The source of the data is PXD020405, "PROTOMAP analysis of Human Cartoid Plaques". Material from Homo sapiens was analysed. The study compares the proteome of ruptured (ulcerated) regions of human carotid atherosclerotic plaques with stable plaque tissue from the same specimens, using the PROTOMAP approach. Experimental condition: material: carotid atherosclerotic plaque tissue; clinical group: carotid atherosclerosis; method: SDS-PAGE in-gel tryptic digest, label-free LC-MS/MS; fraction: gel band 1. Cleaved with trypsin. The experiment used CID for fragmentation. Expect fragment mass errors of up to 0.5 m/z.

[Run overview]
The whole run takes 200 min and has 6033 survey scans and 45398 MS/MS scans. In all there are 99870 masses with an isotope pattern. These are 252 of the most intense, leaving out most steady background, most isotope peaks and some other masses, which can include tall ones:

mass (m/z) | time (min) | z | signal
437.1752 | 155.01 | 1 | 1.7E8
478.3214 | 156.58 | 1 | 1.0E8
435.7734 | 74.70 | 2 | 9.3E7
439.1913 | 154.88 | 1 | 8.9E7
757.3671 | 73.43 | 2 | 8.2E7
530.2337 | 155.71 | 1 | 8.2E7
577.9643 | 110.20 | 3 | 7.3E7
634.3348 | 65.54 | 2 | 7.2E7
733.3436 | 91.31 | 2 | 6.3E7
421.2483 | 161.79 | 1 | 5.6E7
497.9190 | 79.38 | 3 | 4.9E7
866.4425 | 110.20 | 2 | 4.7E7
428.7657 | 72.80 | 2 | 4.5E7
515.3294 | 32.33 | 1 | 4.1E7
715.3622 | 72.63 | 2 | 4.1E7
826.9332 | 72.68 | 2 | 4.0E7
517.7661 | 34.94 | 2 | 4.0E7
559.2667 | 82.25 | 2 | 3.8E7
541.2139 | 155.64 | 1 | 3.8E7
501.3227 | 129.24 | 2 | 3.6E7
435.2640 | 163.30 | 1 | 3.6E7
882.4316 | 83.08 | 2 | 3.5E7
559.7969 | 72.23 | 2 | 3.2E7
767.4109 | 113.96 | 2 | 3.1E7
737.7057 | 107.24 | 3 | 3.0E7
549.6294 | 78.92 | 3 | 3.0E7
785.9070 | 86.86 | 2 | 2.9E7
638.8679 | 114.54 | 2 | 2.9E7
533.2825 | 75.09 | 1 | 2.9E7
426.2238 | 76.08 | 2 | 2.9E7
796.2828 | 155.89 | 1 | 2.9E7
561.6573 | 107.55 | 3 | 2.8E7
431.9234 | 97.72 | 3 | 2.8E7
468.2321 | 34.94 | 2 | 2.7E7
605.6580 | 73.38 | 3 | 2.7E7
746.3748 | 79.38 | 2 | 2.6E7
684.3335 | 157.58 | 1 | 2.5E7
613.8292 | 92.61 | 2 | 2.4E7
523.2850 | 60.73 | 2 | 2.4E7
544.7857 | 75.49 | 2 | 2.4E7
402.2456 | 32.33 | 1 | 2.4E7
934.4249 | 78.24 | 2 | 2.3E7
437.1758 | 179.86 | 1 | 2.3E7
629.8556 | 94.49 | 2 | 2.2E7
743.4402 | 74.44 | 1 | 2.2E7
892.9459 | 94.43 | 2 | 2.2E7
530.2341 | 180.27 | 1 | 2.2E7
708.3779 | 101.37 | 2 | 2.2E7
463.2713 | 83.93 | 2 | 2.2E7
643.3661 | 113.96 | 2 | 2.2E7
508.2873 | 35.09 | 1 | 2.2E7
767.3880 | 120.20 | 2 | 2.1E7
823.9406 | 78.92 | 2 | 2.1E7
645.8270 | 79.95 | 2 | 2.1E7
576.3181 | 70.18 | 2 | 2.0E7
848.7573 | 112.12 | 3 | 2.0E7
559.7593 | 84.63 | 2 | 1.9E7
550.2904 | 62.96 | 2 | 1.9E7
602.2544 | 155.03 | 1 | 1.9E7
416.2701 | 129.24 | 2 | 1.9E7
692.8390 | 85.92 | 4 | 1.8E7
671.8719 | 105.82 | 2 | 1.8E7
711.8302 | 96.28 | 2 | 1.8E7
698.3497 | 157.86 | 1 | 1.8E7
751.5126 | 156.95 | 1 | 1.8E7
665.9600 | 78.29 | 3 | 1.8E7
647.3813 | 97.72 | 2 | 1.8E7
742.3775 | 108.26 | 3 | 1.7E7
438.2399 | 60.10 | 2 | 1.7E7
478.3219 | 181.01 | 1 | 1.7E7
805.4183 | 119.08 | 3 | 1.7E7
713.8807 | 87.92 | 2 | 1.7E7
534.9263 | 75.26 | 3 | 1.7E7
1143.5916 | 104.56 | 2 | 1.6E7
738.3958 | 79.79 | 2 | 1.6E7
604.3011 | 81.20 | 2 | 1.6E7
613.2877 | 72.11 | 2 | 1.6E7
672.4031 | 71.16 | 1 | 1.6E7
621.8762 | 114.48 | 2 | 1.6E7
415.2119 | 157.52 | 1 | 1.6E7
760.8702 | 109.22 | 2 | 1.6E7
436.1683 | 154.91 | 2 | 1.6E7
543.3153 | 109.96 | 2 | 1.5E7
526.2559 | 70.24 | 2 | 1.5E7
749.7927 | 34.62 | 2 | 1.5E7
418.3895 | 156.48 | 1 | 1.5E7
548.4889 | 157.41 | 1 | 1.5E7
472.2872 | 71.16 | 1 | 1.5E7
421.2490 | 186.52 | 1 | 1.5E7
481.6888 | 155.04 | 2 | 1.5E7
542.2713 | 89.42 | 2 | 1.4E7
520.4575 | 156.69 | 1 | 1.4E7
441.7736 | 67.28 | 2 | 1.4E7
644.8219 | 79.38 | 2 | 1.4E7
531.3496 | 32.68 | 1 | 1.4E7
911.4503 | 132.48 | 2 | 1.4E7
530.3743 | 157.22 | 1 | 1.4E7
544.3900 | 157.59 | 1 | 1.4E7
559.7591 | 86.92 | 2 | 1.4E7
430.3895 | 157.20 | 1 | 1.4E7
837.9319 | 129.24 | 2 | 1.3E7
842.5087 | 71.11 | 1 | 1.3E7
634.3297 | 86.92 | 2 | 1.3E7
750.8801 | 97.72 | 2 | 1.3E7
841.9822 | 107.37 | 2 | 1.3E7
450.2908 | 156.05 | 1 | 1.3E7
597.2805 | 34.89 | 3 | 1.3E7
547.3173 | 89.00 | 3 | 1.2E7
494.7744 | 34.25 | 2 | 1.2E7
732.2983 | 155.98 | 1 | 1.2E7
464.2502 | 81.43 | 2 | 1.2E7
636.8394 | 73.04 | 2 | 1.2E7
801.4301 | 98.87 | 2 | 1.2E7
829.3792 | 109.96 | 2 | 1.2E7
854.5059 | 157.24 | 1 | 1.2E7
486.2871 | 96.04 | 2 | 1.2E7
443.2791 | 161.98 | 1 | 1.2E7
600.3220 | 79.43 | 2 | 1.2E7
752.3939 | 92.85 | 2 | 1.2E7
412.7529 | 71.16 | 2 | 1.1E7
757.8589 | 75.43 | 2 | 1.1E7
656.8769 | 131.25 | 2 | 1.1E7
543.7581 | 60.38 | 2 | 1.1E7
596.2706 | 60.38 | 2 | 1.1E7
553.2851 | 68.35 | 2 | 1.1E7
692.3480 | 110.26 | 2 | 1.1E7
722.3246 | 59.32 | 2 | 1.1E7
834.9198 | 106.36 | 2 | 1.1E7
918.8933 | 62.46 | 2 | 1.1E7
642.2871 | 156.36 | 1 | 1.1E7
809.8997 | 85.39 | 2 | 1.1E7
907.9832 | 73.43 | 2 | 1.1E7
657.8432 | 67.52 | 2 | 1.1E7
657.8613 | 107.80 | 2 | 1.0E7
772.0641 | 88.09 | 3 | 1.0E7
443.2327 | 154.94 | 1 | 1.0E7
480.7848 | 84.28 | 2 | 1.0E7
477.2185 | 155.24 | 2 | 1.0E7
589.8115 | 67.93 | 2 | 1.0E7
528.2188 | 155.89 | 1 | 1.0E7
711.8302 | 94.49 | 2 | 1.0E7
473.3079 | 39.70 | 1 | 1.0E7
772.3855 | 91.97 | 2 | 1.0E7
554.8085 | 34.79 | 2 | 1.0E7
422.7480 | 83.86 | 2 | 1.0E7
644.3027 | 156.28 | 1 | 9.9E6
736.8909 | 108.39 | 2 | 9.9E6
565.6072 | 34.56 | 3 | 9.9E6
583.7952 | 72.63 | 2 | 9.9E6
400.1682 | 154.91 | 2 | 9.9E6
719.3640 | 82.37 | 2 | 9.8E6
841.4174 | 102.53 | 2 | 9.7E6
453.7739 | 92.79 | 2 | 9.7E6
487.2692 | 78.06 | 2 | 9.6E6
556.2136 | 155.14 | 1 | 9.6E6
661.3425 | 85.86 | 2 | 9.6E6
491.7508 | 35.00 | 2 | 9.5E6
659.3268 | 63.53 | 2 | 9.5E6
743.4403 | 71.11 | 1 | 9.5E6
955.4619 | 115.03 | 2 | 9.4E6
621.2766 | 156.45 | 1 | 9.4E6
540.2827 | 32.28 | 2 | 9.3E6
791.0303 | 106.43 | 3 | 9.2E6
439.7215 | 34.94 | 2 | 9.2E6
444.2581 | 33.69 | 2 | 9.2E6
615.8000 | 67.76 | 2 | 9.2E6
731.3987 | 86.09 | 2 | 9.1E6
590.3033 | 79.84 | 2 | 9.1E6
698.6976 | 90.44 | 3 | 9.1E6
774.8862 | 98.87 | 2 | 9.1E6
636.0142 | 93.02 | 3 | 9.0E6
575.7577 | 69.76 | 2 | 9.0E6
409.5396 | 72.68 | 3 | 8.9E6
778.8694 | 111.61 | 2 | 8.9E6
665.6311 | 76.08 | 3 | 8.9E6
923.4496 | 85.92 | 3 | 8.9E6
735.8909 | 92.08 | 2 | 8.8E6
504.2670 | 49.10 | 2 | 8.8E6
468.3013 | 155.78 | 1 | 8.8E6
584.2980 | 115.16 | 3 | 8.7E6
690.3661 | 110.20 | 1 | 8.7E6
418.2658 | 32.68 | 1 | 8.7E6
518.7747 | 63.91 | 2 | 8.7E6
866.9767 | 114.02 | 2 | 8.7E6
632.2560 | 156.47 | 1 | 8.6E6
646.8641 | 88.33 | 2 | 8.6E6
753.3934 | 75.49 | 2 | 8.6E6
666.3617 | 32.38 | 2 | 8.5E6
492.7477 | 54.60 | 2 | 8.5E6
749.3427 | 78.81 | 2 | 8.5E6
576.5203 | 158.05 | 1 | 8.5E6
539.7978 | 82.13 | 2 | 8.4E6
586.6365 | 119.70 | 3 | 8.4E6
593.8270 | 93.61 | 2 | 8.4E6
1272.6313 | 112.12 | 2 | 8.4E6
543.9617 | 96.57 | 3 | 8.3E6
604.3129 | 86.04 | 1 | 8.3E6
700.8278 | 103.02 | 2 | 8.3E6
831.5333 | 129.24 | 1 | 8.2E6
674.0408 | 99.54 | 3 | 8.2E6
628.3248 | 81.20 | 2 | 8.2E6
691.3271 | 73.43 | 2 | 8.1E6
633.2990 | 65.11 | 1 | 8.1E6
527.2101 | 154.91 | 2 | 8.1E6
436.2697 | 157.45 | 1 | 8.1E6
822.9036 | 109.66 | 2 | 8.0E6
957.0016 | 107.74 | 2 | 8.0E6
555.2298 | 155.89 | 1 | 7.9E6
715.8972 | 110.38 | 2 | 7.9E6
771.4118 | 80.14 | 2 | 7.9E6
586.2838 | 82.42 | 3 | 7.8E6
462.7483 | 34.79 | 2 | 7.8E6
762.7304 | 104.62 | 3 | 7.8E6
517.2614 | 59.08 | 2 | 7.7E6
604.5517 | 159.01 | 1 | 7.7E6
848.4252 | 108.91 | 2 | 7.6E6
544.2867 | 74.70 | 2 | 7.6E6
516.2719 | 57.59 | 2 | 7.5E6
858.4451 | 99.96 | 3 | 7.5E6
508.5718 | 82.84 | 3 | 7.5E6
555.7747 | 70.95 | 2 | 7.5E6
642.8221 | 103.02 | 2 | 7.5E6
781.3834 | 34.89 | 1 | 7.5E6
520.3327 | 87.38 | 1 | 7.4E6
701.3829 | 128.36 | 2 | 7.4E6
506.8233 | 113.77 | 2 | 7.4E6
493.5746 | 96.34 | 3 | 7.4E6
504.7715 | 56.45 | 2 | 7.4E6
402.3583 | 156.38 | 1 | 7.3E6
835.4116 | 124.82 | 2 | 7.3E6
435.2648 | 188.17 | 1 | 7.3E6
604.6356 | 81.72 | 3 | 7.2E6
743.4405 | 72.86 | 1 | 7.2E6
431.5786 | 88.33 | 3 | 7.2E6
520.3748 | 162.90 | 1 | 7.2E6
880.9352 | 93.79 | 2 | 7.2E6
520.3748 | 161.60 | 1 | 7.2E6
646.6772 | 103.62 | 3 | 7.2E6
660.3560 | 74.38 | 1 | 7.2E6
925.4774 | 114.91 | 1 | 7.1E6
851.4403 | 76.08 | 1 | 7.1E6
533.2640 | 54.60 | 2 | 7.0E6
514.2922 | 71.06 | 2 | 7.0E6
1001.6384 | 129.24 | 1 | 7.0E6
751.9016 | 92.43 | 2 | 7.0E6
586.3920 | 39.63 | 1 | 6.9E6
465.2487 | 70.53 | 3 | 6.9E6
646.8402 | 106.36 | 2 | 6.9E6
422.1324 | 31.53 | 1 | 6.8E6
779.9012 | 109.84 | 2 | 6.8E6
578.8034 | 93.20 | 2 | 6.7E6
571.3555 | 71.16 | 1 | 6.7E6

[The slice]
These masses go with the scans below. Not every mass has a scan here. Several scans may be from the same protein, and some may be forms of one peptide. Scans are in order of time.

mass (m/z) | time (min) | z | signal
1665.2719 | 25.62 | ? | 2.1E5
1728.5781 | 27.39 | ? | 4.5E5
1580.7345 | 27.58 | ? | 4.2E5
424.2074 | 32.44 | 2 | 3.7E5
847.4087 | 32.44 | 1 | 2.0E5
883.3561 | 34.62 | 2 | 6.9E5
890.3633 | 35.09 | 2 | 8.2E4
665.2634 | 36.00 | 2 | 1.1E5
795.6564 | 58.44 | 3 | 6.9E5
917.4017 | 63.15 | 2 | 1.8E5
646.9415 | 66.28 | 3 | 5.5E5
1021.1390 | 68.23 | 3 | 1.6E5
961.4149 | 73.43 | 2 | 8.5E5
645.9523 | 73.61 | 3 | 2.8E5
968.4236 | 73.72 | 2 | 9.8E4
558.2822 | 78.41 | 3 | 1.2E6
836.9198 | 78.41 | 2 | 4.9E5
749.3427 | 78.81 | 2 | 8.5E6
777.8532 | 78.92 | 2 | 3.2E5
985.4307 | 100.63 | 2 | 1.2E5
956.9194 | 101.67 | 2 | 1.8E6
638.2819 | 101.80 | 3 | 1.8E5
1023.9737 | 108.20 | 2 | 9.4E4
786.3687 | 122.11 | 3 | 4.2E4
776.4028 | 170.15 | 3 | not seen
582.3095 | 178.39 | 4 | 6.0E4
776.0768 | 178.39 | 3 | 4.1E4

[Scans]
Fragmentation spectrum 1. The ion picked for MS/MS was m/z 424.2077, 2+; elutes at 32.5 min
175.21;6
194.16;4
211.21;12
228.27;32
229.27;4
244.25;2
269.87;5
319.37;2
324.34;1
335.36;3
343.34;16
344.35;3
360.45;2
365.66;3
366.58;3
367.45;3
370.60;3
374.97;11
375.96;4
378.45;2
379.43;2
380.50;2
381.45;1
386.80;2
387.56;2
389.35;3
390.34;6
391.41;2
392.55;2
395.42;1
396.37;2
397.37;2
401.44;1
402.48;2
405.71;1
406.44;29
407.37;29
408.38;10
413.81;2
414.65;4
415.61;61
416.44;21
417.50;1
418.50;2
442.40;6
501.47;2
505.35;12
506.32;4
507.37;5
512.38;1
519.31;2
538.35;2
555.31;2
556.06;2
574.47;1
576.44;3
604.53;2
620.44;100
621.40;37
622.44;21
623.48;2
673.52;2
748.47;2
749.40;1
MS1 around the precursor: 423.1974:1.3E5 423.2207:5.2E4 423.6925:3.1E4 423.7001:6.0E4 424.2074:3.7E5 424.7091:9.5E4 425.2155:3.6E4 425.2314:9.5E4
Peak labels:
* 620.44 = y5
* 415.61 = prec-H2O²⁺
* 621.40 = y5 13C
* 228.27 = b2
* 406.44 = y3
* 343.34 = b3
* 505.35 = y4
* 211.21 = b2-NH3
* 374.97 = y6²⁺
* 442.40 = b4
* 175.21 = y1
* 506.32 = y4 13C
* 335.36 = y2
* 389.35 = y3-NH3
* 748.47 = y6
Rank 1: VQDVAC[Carbamidomethyl]R
ID confidence: 99%

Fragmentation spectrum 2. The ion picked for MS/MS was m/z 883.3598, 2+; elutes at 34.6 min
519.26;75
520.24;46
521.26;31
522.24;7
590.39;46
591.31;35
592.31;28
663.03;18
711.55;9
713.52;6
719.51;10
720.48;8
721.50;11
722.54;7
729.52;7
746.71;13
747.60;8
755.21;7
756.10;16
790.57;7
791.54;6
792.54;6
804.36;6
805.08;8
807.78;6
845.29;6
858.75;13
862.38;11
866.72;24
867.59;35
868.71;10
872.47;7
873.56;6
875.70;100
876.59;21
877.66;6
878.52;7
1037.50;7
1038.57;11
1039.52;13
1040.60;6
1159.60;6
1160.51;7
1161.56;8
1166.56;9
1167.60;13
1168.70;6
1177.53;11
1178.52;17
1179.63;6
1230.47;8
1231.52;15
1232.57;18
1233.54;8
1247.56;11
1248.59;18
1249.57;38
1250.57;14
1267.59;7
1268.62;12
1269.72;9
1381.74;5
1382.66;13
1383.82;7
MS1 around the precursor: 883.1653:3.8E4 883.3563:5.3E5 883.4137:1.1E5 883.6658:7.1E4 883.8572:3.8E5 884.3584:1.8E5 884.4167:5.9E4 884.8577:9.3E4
Peak labels:
* 519.26 = y4
* 590.39 = y5
* 1248.59 = y11-H2O
* 1247.56 = b11
* 719.51 = y6
* 1230.47 = b11-NH3
* 1037.50 = y9
* 872.47 = b7-NH3
* 729.52 = b6
* 1159.60 = b10-NH3
Rank 1: C[Carbamidomethyl]PQNTQC[Carbamidomethyl]SAEAPSC[Carbamidomethyl]R
ID confidence: 99%

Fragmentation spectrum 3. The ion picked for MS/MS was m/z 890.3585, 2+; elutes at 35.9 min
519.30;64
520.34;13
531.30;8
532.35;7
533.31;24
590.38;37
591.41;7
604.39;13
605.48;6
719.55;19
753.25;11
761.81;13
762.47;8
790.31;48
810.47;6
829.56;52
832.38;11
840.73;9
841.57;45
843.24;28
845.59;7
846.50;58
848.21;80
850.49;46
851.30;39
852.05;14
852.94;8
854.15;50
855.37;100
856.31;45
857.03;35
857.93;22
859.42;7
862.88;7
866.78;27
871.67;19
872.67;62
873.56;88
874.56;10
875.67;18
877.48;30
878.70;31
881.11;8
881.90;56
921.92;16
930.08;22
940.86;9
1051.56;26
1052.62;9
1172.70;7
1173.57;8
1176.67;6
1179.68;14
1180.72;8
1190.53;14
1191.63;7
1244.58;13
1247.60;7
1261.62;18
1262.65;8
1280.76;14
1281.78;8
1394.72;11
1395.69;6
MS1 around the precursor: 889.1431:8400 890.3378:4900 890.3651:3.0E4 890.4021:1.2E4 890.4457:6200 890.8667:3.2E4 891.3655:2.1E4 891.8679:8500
Peak labels:
* 519.30 = y4
* 790.31 = y7
* 590.38 = y5
* 877.48 = y8
* 1051.56 = y9
* 1261.62 = b11
* 1179.68 = y10
* 1280.76 = y11
* 1190.53 = b10
* 1244.58 = b11-NH3
* 520.34 = y4 13C
* 761.81 = y13²⁺
* 1394.72 = y12
* 1052.62 = y9 13C
* 1173.57 = b10-NH3
* 1180.72 = y10 13C
* 1281.78 = y11 13C
* 859.42 = y8-H2O
* 1191.63 = b10 13C
* 591.41 = y5 13C
* 810.47 = y14²⁺
* 1395.69 = y12 13C
Rank 1: C[Carbamidomethyl]PQNTQC[Propionamide]SAEAPSC[Carbamidomethyl]R
ID confidence: 40%
Other contenders: anything else (prob. 60%)

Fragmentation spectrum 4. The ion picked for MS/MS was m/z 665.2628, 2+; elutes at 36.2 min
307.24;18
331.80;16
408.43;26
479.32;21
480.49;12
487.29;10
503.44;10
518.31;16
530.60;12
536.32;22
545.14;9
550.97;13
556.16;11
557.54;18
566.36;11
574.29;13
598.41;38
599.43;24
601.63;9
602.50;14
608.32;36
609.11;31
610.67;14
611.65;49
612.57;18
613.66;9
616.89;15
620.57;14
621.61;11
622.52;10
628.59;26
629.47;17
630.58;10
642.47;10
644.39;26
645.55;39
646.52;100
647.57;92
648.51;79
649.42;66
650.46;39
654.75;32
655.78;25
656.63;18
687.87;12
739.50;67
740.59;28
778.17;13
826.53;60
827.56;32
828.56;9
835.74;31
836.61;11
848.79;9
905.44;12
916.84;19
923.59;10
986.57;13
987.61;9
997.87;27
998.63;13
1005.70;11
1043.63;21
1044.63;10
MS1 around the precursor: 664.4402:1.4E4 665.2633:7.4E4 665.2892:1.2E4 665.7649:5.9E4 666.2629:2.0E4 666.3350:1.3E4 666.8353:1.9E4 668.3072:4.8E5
Peak labels:
* 739.50 = y6
* 826.53 = y7
* 608.32 = y11²⁺
* 827.56 = y7 13C
* 740.59 = y6 13C
* 408.43 = y3
* 479.32 = y4
* 1043.63 = y9
* 307.24 = y2
* 550.97 = y10²⁺
* 986.57 = y8
* 574.29 = b6-NH3
* 905.44 = b9-NH3
* 487.29 = b5-NH3
* 642.47 = y5
* 1044.63 = y9 13C
* 987.61 = y8 13C
Rank 1: NN[Deamidated]GGC[Carbamidomethyl]SPYATC[Carbamidomethyl]K
ID confidence: 95%

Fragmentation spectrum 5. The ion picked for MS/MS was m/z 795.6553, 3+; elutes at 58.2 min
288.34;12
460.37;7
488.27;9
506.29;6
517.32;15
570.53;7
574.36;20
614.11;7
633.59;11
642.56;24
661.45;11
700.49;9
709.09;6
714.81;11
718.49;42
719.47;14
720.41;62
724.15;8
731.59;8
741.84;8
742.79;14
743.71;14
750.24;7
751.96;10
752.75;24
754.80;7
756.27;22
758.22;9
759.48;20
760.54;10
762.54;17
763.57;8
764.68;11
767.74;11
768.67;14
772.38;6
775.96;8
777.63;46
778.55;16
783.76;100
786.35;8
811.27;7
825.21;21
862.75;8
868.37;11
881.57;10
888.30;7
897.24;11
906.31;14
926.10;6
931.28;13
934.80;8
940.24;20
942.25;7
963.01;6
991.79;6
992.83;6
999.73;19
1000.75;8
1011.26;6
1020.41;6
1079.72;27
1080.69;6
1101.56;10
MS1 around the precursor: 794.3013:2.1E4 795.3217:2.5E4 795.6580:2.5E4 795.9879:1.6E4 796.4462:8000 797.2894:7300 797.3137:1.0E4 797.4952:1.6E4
Peak labels: nothing assigned
Rank 1: none found

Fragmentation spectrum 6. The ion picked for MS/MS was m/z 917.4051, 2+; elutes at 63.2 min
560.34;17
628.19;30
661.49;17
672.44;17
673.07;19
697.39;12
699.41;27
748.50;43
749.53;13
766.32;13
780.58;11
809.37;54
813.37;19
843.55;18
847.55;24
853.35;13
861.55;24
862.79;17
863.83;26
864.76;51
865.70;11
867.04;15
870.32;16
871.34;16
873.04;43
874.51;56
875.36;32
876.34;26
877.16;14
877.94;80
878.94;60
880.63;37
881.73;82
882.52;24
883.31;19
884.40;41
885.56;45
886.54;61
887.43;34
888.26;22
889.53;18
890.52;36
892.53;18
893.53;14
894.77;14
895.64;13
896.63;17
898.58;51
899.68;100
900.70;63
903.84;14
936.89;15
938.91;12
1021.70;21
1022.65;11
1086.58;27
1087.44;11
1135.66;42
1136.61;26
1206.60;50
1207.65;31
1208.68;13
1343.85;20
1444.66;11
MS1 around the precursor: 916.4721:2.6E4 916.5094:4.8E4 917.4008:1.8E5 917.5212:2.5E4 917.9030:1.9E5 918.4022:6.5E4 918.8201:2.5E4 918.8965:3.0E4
Peak labels:
* 1206.60 = y11
* 748.50 = y7
* 1135.66 = y10
* 1207.65 = y11 13C
* 628.19 = b6
* 1086.58 = b10
* 699.41 = b7
* 1136.61 = y10 13C
* 861.55 = y8
* 1021.70 = y9
* 1343.85 = y12
* 813.37 = b8
* 843.55 = y8-H2O
* 672.44 = y12²⁺
* 560.34 = y5
* 661.49 = y6
* 749.53 = y7 13C
* 1087.44 = b10 13C
* 1022.65 = y9 13C
* 780.58 = y14²⁺
* 1444.66 = b14
Rank 1: GGC[Carbamidomethyl]SEHANC[Carbamidomethyl]LSTGLNTR
ID confidence: 99%

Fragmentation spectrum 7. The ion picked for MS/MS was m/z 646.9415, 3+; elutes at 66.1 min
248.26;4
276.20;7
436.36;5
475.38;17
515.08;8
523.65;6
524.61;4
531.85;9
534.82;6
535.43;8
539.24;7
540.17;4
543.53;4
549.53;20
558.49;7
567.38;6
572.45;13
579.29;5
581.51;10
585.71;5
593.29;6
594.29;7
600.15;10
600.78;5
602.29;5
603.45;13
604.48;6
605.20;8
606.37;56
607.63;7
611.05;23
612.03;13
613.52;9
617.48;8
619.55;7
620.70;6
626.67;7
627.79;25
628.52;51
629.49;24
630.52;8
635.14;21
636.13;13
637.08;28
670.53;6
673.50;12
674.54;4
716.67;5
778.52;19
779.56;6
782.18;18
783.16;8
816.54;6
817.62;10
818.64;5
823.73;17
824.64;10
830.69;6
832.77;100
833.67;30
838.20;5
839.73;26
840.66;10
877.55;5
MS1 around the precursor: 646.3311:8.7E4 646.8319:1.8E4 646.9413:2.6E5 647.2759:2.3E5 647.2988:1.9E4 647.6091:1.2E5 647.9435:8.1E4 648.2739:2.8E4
Peak labels:
* 832.77 = y15²⁺
* 606.37 = y5
* 549.53 = y4
* 778.52 = y7
* 782.18 = y14²⁺
* 823.73 = y15-H2O²⁺
* 572.45 = b10-H2O²⁺
* 581.51 = b10²⁺
* 613.52 = y16³⁺
* 531.85 = b9²⁺
* 276.20 = b2
* 558.49 = y10²⁺
* 779.56 = y7 13C
* 436.36 = y3
* 877.55 = y8
* 248.26 = a2
Rank 1: TC[Propionamide]TC[Carbamidomethyl]DTAHTVGDGLTC[Carbamidomethyl]R
ID confidence: 70%
Other contenders: anything else (prob. 30%)

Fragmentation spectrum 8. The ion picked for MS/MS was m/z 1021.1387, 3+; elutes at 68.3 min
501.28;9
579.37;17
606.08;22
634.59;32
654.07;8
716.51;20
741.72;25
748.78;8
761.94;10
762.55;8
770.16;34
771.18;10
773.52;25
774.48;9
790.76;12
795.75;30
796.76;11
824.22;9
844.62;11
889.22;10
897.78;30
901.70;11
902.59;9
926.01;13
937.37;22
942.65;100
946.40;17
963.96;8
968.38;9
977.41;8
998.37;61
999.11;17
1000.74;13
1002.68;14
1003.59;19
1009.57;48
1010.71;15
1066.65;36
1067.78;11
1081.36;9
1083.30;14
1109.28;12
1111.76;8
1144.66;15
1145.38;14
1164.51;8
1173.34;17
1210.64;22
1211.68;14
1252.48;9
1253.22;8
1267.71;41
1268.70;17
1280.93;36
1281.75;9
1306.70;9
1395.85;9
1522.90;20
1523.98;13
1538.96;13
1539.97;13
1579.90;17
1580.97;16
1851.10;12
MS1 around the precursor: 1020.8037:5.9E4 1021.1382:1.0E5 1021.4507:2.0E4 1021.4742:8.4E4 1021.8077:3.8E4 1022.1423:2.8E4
Peak labels:
* 1280.93 = y24²⁺
* 1210.64 = b12
* 1579.90 = b16 or y14
* 579.37 = y5
* 1211.68 = b12 13C
* 790.76 = y14²⁺ or b16²⁺
* 501.28 = b5
* 1395.85 = b14
Rank 1: GEQVSQNGLPAEQGSPRMAETVDTSEMVN
ID confidence: 45%
Other contenders: anything else (prob. 55%)

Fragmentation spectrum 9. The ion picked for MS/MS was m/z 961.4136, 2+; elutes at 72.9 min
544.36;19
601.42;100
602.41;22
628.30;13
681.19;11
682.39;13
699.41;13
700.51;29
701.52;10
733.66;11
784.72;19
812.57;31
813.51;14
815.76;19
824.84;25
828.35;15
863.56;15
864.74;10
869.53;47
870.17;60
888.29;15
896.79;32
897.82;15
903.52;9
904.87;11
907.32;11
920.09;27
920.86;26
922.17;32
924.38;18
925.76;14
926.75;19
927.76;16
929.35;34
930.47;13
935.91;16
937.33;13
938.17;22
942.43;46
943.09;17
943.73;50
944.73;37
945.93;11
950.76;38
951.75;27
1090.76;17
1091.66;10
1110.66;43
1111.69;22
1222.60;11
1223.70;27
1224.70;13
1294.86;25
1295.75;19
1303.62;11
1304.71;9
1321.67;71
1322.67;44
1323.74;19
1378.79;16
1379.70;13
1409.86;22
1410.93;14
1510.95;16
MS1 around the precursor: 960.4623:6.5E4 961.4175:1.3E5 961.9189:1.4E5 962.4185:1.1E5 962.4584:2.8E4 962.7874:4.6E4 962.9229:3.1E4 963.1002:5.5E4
Peak labels:
* 601.42 = y6
* 1321.67 = b12
* 1322.67 = b12 13C
* 1110.66 = y10
* 950.76 = y9
* 812.57 = b8
* 700.51 = y7
* 951.75 = y9 13C
* 1223.70 = y11
* 1294.86 = y12
* 602.41 = y6 13C
* 1409.86 = y13
* 1111.69 = y10 13C
* 544.36 = y5
* 1295.75 = y12 13C
* 1378.79 = b13
* 1510.95 = y14
* 863.56 = y8
* 1410.93 = y13 13C
* 813.51 = b8 13C
* 1224.70 = y11 13C
* 1379.70 = b13 13C
* 628.30 = b6
* 699.41 = b7
* 1222.60 = b11
* 1303.62 = b12-H2O
* 701.52 = y7 13C
* 864.74 = y8 13C
* 1304.71 = b12-H2O 13C
Rank 1: GGC[Carbamidomethyl]HTDALC[Carbamidomethyl]SYVGPGQSR
ID confidence: 99%

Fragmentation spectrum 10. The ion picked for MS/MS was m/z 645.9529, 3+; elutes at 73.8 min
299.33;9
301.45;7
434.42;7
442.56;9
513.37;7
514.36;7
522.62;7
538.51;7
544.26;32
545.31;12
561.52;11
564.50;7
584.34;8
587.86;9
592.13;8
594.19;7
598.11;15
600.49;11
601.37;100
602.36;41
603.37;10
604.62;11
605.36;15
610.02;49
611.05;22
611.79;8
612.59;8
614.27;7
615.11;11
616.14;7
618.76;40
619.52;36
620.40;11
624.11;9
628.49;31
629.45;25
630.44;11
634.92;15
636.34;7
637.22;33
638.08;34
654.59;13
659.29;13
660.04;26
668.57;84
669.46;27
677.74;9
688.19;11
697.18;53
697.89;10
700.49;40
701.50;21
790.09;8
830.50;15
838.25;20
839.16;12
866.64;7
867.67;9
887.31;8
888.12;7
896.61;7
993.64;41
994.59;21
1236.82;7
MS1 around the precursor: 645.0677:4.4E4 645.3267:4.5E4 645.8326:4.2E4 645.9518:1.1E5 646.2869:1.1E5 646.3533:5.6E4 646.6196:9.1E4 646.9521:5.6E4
Peak labels:
* 601.37 = y6
* 668.57 = b12²⁺
* 697.18 = b13²⁺
* 610.02 = b11-H2O²⁺
* 602.36 = y6 13C
* 618.76 = b11²⁺
* 700.49 = y7
* 544.26 = y5
* 628.49 = b6
* 701.50 = y7 13C
* 838.25 = b16²⁺
* 545.31 = y5 13C
* 584.34 = y6-NH3
* 301.45 = y6²⁺
* 513.37 = b5
Rank 1: GGC[Carbamidomethyl]HTDALC[Propionamide]SYVGPGQSR
ID confidence: 35%
Other contenders: anything else (prob. 65%)

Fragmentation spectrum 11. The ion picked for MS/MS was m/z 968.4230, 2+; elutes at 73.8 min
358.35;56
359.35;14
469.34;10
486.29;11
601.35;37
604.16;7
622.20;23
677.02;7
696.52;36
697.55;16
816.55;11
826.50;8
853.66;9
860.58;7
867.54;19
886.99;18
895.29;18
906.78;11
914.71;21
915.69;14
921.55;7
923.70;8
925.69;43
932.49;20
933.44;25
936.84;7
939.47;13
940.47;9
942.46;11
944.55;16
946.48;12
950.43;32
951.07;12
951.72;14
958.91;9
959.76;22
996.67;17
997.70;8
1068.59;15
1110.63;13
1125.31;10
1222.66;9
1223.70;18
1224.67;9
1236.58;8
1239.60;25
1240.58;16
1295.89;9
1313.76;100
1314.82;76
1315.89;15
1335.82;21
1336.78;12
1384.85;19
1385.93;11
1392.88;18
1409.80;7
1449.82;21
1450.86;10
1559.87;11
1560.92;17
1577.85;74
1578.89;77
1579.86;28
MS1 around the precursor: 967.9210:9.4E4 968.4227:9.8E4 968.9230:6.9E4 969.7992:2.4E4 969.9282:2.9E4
Peak labels:
* 601.35 = y6
* 950.43 = y9
* 959.76 = prec-H2O²⁺
* 1335.82 = b12
* 932.49 = y9-H2O
* 1223.70 = y11
* 1110.63 = y10
* 1336.78 = b12 13C
* 1224.67 = y11 13C
* 1236.58 = b11
* 826.50 = b8
* 1409.80 = y13
Rank 1: GGC[Propionamide]HTDALC[Carbamidomethyl]SYVGPGQSR
ID confidence: 35%
Other contenders: anything else (prob. 65%)

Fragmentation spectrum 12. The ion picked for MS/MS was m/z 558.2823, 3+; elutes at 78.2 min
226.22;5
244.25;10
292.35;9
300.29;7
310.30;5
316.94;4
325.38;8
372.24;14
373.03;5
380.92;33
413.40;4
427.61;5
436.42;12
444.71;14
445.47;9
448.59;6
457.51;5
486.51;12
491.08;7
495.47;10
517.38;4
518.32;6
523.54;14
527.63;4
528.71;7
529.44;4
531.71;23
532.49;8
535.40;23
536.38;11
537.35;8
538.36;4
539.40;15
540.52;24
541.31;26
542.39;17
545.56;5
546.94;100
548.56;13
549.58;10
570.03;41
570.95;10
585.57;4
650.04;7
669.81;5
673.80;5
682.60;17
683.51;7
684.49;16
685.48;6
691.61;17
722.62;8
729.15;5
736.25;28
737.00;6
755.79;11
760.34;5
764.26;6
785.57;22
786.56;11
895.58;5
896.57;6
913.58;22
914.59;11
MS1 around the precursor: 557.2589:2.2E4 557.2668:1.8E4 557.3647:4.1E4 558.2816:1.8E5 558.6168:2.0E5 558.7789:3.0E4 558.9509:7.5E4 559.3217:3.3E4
Peak labels:
* 570.03 = y9²⁺
* 380.92 = b6²⁺
* 535.40 = b4
* 785.57 = y6
* 913.58 = y7
* 691.61 = y11²⁺
* 682.60 = b11²⁺ or y11-H2O²⁺
* 684.49 = y5
* 444.71 = b7²⁺
* 486.51 = b8-H2O²⁺
* 914.59 = y7 13C
* 755.79 = y12²⁺
* 786.56 = y6 13C
* 495.47 = b8²⁺
* 292.35 = b2
* 685.48 = y5 13C
* 518.32 = b4-NH3
* 764.26 = b12²⁺
* 760.34 = b6
* 457.51 = y7²⁺
* 310.30 = y2
* 517.38 = b4-H2O
* 316.94 = b5²⁺
Rank 1: YKDQPQQTFNIYK
ID confidence: 99%

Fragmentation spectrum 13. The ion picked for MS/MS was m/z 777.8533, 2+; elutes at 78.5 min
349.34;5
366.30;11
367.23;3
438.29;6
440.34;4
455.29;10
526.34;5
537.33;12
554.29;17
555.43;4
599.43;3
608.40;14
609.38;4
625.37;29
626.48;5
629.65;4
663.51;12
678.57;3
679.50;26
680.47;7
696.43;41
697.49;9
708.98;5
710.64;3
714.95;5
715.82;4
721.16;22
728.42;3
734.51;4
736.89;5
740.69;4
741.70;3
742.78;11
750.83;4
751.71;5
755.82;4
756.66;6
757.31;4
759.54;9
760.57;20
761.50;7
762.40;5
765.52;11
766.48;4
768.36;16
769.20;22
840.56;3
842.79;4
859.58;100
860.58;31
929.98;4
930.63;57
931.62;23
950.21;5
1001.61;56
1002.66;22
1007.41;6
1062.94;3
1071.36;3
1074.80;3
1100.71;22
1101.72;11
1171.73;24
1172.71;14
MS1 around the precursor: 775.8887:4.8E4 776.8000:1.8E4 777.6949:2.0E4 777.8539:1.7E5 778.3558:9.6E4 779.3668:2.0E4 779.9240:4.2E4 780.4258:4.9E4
Peak labels:
* 859.58 = y6
* 930.63 = y7
* 1001.61 = y8
* 696.43 = b7
* 860.58 = y6 13C
* 625.37 = b6
* 679.50 = b7-NH3
* 1171.73 = y10
* 931.62 = y7 13C
* 721.16 = y12²⁺
* 1100.71 = y9
* 1002.66 = y8 13C
* 769.20 = prec-H2O²⁺
* 554.29 = b5
* 608.40 = b6-NH3
* 1172.71 = y10 13C
* 663.51 = y11-H2O²⁺
* 537.33 = b5-NH3
* 765.52 = a8
* 1101.72 = y9 13C
* 366.30 = b3-H2O
* 455.29 = b4
* 697.49 = b7 13C
* 680.47 = b7-NH3 13C
* 438.29 = b4-NH3
* 626.48 = b6 13C
* 526.34 = a5
* 555.43 = b5 13C
* 609.38 = b6-NH3 13C
* 678.57 = b7-H2O
* 599.43 = y4
Rank 1: NPD[Carbamidomethyl]AVAAPYC[Carbamidomethyl]YTR
ID confidence: 75%
Other contenders: anything else (prob. 25%)

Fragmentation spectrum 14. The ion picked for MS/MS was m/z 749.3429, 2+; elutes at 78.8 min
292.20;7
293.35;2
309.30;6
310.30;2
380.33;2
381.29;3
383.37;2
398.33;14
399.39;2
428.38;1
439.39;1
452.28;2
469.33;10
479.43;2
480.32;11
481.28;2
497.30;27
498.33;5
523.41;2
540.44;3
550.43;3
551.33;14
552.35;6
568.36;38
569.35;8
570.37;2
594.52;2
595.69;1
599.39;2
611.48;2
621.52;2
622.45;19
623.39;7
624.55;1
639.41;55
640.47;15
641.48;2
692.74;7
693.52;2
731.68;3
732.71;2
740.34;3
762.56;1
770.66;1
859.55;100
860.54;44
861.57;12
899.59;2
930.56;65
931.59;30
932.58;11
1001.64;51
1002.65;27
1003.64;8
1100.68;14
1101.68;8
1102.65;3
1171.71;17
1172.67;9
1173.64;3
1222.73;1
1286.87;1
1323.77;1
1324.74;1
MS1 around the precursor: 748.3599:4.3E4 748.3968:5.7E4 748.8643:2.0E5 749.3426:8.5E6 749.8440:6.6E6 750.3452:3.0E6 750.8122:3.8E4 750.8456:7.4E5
Peak labels:
* 859.55 = y6
* 930.56 = y7
* 639.41 = b7
* 1001.64 = y8
* 860.54 = y6 13C
* 568.36 = b6
* 931.59 = y7 13C
* 1002.65 = y8 13C
* 497.30 = b5
* 622.45 = b7-NH3
* 1171.71 = y10
* 640.47 = b7 13C
* 551.33 = b6-NH3
* 398.33 = b4
* 1100.68 = y9
* 480.32 = b5-NH3
* 469.33 = a5
* 1172.67 = y10 13C
* 1101.68 = y9 13C
* 569.35 = b6 13C
* 623.39 = b7-NH3 13C
* 309.30 = b3-H2O
* 552.35 = b6-NH3 13C
* 498.33 = b5 13C
* 381.29 = b4-NH3
* 550.43 = b6-H2O
* 540.44 = a6
* 481.28 = b5-NH3 13C
* 399.39 = b4 13C
* 621.52 = b7-H2O
* 611.48 = a7
* 479.43 = b5-H2O
* 599.39 = y4
* 899.59 = b9
* 380.33 = b4-H2O
* 439.39 = y3
Rank 1: NPDAVAAPYC[Carbamidomethyl]YTR
ID confidence: 99%

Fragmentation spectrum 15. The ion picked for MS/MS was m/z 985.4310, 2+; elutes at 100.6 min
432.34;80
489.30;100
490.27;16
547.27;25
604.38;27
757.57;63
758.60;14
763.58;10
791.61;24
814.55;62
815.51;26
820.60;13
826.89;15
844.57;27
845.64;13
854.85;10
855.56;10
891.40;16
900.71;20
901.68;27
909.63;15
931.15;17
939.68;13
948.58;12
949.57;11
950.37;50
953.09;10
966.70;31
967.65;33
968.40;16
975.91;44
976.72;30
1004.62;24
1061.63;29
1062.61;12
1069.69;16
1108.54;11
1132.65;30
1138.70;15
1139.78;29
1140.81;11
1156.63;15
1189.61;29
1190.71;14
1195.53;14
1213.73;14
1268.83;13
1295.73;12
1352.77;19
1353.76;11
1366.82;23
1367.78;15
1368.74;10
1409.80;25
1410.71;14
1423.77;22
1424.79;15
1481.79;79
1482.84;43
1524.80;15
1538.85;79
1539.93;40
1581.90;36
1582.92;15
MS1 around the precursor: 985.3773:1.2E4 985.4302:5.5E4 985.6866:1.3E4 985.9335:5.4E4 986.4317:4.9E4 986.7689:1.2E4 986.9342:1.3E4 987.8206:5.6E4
Peak labels:
* 432.34 = y3
* 1538.85 = b14
* 757.57 = y6
* 1539.93 = b14 13C
* 1581.90 = y13
* 966.70 = b9
* 1132.65 = y9
* 844.57 = y7
* 547.27 = y4
* 791.61 = y13²⁺
* 1004.62 = y8
* 1423.77 = b13
* 900.71 = y15²⁺
* 1352.77 = y11
* 1524.80 = y12
* 1424.79 = b13 13C
* 1582.92 = y13 13C
* 758.60 = y6 13C
* 1213.73 = b11
* 845.64 = y7 13C
* 820.60 = b8-H2O
* 1295.73 = y10
* 948.58 = b9-H2O
* 1108.54 = b10-H2O
* 1353.76 = y11 13C
Rank 1: LGFAGD[Carbamidomethyl]GYQC[Carbamidomethyl]SPIDPC[Carbamidomethyl]R
ID confidence: 45%
Other contenders: LGFAGDGYQC[Carbamidomethyl]SPID[Carbamidomethyl]PC[Carbamidomethyl]R (prob. 20%); anything else (prob. 35%)

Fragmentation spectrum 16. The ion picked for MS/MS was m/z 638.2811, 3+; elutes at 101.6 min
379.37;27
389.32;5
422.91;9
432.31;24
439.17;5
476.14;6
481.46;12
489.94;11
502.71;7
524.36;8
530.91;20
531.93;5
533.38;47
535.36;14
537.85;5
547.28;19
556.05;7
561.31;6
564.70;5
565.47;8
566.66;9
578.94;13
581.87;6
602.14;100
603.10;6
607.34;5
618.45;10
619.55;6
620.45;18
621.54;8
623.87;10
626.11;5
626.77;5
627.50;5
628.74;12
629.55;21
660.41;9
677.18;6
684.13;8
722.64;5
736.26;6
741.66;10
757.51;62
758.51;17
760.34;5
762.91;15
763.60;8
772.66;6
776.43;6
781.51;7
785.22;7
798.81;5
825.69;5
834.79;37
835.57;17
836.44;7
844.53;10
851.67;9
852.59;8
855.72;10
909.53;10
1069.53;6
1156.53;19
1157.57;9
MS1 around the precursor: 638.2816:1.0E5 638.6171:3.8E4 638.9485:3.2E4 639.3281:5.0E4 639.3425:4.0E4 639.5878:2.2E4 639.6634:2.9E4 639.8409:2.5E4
Peak labels:
* 757.51 = y6
* 533.38 = a6
* 379.37 = y6²⁺
* 432.31 = y3
* 547.28 = y4
* 1156.53 = b11
* 758.51 = y6 13C
* 762.91 = y13²⁺
* 535.36 = b10²⁺
* 578.94 = b11²⁺
* 741.66 = b14²⁺
* 909.53 = b9
* 844.53 = y7
* 618.45 = b7 or b12-H2O²⁺
* 660.41 = y5
* 1157.57 = b11 13C
* 422.91 = y7²⁺
* 684.13 = b13²⁺
* 781.51 = b8
* 561.31 = b6
* 1069.53 = b10
* 627.50 = b12²⁺
* 389.32 = b4
Rank 1: LGFAGDGYQC[Carbamidomethyl]SPIDPC[Carbamidomethyl]R
ID confidence: 99%

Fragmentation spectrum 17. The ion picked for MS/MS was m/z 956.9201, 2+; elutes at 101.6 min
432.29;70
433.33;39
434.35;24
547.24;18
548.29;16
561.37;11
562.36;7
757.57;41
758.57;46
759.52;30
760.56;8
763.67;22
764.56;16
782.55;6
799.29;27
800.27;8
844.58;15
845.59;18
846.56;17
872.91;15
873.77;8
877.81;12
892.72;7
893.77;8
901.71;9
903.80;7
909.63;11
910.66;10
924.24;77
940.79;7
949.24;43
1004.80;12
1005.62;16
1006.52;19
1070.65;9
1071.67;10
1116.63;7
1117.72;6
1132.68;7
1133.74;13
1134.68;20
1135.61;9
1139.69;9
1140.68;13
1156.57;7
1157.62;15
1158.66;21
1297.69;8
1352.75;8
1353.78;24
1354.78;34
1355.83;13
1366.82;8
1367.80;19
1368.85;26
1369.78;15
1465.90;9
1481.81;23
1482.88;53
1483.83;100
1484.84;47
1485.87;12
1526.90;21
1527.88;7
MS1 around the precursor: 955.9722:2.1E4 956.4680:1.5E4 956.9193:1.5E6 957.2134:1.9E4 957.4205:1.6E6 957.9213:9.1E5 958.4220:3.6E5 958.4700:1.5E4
Same neutral mass as scan 16, in a different charge state and at about the same time. Shared peaks include scan 16's b6, b9, b11, y3, y4, y6 and y7.
Peak labels:
* 432.29 = y3
* 757.57 = y6
* 1481.81 = b14
* 547.24 = y4
* 844.58 = y7
* 561.37 = b6
* 909.63 = b9
* 1139.69 = b11-NH3
* 1366.82 = b13
* 1352.75 = y11
* 1156.57 = b11
* 1132.68 = y9
Rank 1: LGFAGDGYQC[Carbamidomethyl]SPIDPC[Carbamidomethyl]R
ID confidence: 90%

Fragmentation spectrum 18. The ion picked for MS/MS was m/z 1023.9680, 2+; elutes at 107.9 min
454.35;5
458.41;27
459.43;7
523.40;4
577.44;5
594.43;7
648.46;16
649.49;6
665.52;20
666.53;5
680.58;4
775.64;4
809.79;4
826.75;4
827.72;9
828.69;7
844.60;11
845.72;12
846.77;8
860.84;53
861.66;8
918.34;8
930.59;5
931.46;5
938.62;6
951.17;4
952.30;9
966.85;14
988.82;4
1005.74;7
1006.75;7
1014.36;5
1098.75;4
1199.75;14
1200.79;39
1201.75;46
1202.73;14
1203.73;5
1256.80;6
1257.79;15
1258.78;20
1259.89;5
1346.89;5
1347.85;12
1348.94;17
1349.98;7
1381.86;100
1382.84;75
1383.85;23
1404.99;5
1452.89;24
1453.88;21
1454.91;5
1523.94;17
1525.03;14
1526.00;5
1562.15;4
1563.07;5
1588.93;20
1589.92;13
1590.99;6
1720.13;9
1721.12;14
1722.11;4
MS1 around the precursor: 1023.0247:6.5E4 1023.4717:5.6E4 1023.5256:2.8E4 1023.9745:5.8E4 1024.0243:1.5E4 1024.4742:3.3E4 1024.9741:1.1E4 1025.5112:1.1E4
Peak labels: nothing assigned
Rank 1: unknown

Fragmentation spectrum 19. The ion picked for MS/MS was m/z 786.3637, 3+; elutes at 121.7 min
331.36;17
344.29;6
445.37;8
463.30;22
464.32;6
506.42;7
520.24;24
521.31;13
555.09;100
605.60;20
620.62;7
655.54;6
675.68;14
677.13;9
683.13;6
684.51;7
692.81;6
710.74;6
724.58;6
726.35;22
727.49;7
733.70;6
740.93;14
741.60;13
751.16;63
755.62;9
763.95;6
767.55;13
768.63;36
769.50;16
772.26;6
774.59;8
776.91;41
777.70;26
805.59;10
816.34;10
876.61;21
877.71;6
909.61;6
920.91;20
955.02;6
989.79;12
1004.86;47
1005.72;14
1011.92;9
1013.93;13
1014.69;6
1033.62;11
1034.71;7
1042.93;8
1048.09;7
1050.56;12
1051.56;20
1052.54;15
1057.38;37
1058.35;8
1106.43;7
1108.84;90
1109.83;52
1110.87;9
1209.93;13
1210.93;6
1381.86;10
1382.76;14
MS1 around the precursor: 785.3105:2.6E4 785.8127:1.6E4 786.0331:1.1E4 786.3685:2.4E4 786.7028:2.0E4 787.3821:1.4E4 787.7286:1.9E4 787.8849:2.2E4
Peak labels:
* 1004.86 = b18-H2O²⁺
* 776.91 = b14²⁺
* 1057.38 = b19²⁺
* 876.61 = y8
* 920.91 = b16²⁺
* 331.36 = y3
* 675.68 = y12²⁺ or b12-H2O²⁺
* 767.55 = y14²⁺
* 741.60 = b13²⁺
* 1013.93 = b18²⁺
* 805.59 = y7
* 816.34 = y15²⁺
* 677.13 = y6
* 877.71 = y8 13C
Rank 1: APN[Deamidated]PC[Carbamidomethyl]WPSPC[Carbamidomethyl]SLLAQC[Carbamidomethyl]SVSPK
ID confidence: 30%
Other contenders: anything else (prob. 70%)

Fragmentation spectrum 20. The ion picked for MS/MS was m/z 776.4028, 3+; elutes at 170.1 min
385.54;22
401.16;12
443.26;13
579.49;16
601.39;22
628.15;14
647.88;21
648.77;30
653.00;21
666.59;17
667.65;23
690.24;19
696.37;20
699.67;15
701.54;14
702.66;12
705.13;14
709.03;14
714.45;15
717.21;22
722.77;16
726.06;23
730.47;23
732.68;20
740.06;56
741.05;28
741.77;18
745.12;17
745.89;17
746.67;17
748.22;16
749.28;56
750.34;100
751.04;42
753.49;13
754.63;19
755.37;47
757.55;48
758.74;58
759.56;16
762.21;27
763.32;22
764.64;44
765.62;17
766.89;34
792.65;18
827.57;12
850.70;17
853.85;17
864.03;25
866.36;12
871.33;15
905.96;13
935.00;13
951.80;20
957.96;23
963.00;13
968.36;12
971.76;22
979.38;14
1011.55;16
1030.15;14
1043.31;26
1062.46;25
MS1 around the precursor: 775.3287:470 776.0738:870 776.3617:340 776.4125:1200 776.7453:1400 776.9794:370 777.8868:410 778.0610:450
Peak labels: nothing assigned
Rank 1: no peptide assigned

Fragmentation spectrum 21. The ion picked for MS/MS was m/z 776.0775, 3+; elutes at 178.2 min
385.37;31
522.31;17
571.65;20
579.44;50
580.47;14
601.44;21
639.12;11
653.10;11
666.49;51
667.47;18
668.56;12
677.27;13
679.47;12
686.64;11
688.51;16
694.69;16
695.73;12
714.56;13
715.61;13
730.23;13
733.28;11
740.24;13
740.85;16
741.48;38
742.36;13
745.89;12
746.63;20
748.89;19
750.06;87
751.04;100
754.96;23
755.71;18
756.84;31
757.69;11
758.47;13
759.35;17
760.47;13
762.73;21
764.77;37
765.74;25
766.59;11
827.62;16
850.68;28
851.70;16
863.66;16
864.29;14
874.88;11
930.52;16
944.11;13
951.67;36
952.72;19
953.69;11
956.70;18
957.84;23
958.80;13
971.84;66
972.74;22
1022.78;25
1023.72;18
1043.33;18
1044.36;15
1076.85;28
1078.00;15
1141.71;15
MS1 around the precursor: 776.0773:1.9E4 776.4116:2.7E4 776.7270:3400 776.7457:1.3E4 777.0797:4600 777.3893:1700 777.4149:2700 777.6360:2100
Peak labels:
* 971.84 = b18²⁺
* 666.49 = y6
* 579.44 = y5
* 951.67 = y9
* 385.37 = y3
* 1076.85 = b20²⁺
* 850.68 = y8
* 1022.78 = y10
* 601.44 = b5
* 571.65 = b10²⁺
* 952.72 = y9 13C
* 667.47 = y6 13C
* 1023.72 = y10 13C
* 956.70 = b8
* 522.31 = y4
* 827.62 = b7
* 851.70 = y8 13C
* 863.66 = y16²⁺
* 688.51 = b12²⁺
* 1141.71 = b10
* 580.47 = y5 13C
* 714.56 = b6
* 653.10 = b11²⁺
Rank 1: LRSEDLLEQGYATALSGHPLR
ID confidence: 99%

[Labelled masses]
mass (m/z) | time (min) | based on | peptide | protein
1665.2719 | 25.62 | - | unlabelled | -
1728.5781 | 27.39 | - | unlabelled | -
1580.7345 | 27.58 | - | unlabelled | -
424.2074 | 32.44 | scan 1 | VQDVAC[Carbamidomethyl]R | STAB1
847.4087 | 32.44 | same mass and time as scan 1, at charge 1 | VQDVAC[Carbamidomethyl]R | STAB1
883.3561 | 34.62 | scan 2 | C[Carbamidomethyl]PQNTQC[Carbamidomethyl]SAEAPSC[Carbamidomethyl]R | STAB1
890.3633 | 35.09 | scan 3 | C[Carbamidomethyl]PQNTQC[Propionamide]SAEAPSC[Carbamidomethyl]R (only a guess) | STAB1, if the peptide is right
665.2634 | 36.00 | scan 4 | NN[Deamidated]GGC[Carbamidomethyl]SPYATC[Carbamidomethyl]K | STAB1
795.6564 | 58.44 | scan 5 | unlabelled | -
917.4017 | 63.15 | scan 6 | GGC[Carbamidomethyl]SEHANC[Carbamidomethyl]LSTGLNTR | STAB1
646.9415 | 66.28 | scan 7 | TC[Propionamide]TC[Carbamidomethyl]DTAHTVGDGLTC[Carbamidomethyl]R (uncertain) | STAB1, if the peptide is right
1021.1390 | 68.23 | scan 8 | GEQVSQNGLPAEQGSPRMAETVDTSEMVN (only a guess) | SPTBN1, if the peptide is right
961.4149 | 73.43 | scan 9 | GGC[Carbamidomethyl]HTDALC[Carbamidomethyl]SYVGPGQSR | STAB1
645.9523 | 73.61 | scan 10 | GGC[Carbamidomethyl]HTDALC[Propionamide]SYVGPGQSR (only a guess) | STAB1, if the peptide is right
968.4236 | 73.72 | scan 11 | GGC[Propionamide]HTDALC[Carbamidomethyl]SYVGPGQSR (only a guess) | STAB1, if the peptide is right
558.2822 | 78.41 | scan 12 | YKDQPQQTFNIYK | STAB1
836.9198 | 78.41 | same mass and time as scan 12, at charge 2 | YKDQPQQTFNIYK | STAB1
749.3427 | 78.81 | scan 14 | NPDAVAAPYC[Carbamidomethyl]YTR | LPA
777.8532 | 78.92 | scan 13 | NPD[Carbamidomethyl]AVAAPYC[Carbamidomethyl]YTR (uncertain) | LPA, if the peptide is right
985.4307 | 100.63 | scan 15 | LGFAGD[Carbamidomethyl]GYQC[Carbamidomethyl]SPIDPC[Carbamidomethyl]R (only a guess) | STAB1, if the peptide is right
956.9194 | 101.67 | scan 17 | LGFAGDGYQC[Carbamidomethyl]SPIDPC[Carbamidomethyl]R | STAB1
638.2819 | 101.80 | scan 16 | LGFAGDGYQC[Carbamidomethyl]SPIDPC[Carbamidomethyl]R | STAB1
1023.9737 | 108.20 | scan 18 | unlabelled | -
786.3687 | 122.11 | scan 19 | APN[Deamidated]PC[Carbamidomethyl]WPSPC[Carbamidomethyl]SLLAQC[Carbamidomethyl]SVSPK (only a guess) | STAB1, if the peptide is right
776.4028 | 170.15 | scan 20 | unlabelled | -
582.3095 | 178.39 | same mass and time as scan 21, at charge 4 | LRSEDLLEQGYATALSGHPLR | STAB1
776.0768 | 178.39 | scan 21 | LRSEDLLEQGYATALSGHPLR | STAB1

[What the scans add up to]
- Scans 1, 2, 4, 6, 9, 12, 16, 17 and 21: 8 peptides of Stabilin-1 (STAB1, Q9NY15). These scans cover residues 204-218, 465-477, 914-931, 936-952, 1547-1558, 1653-1673, 2142-2158 and 2302-2308 of its 2570 residues. Scans 3, 7, 10, 11, 15 and 19 may belong here too.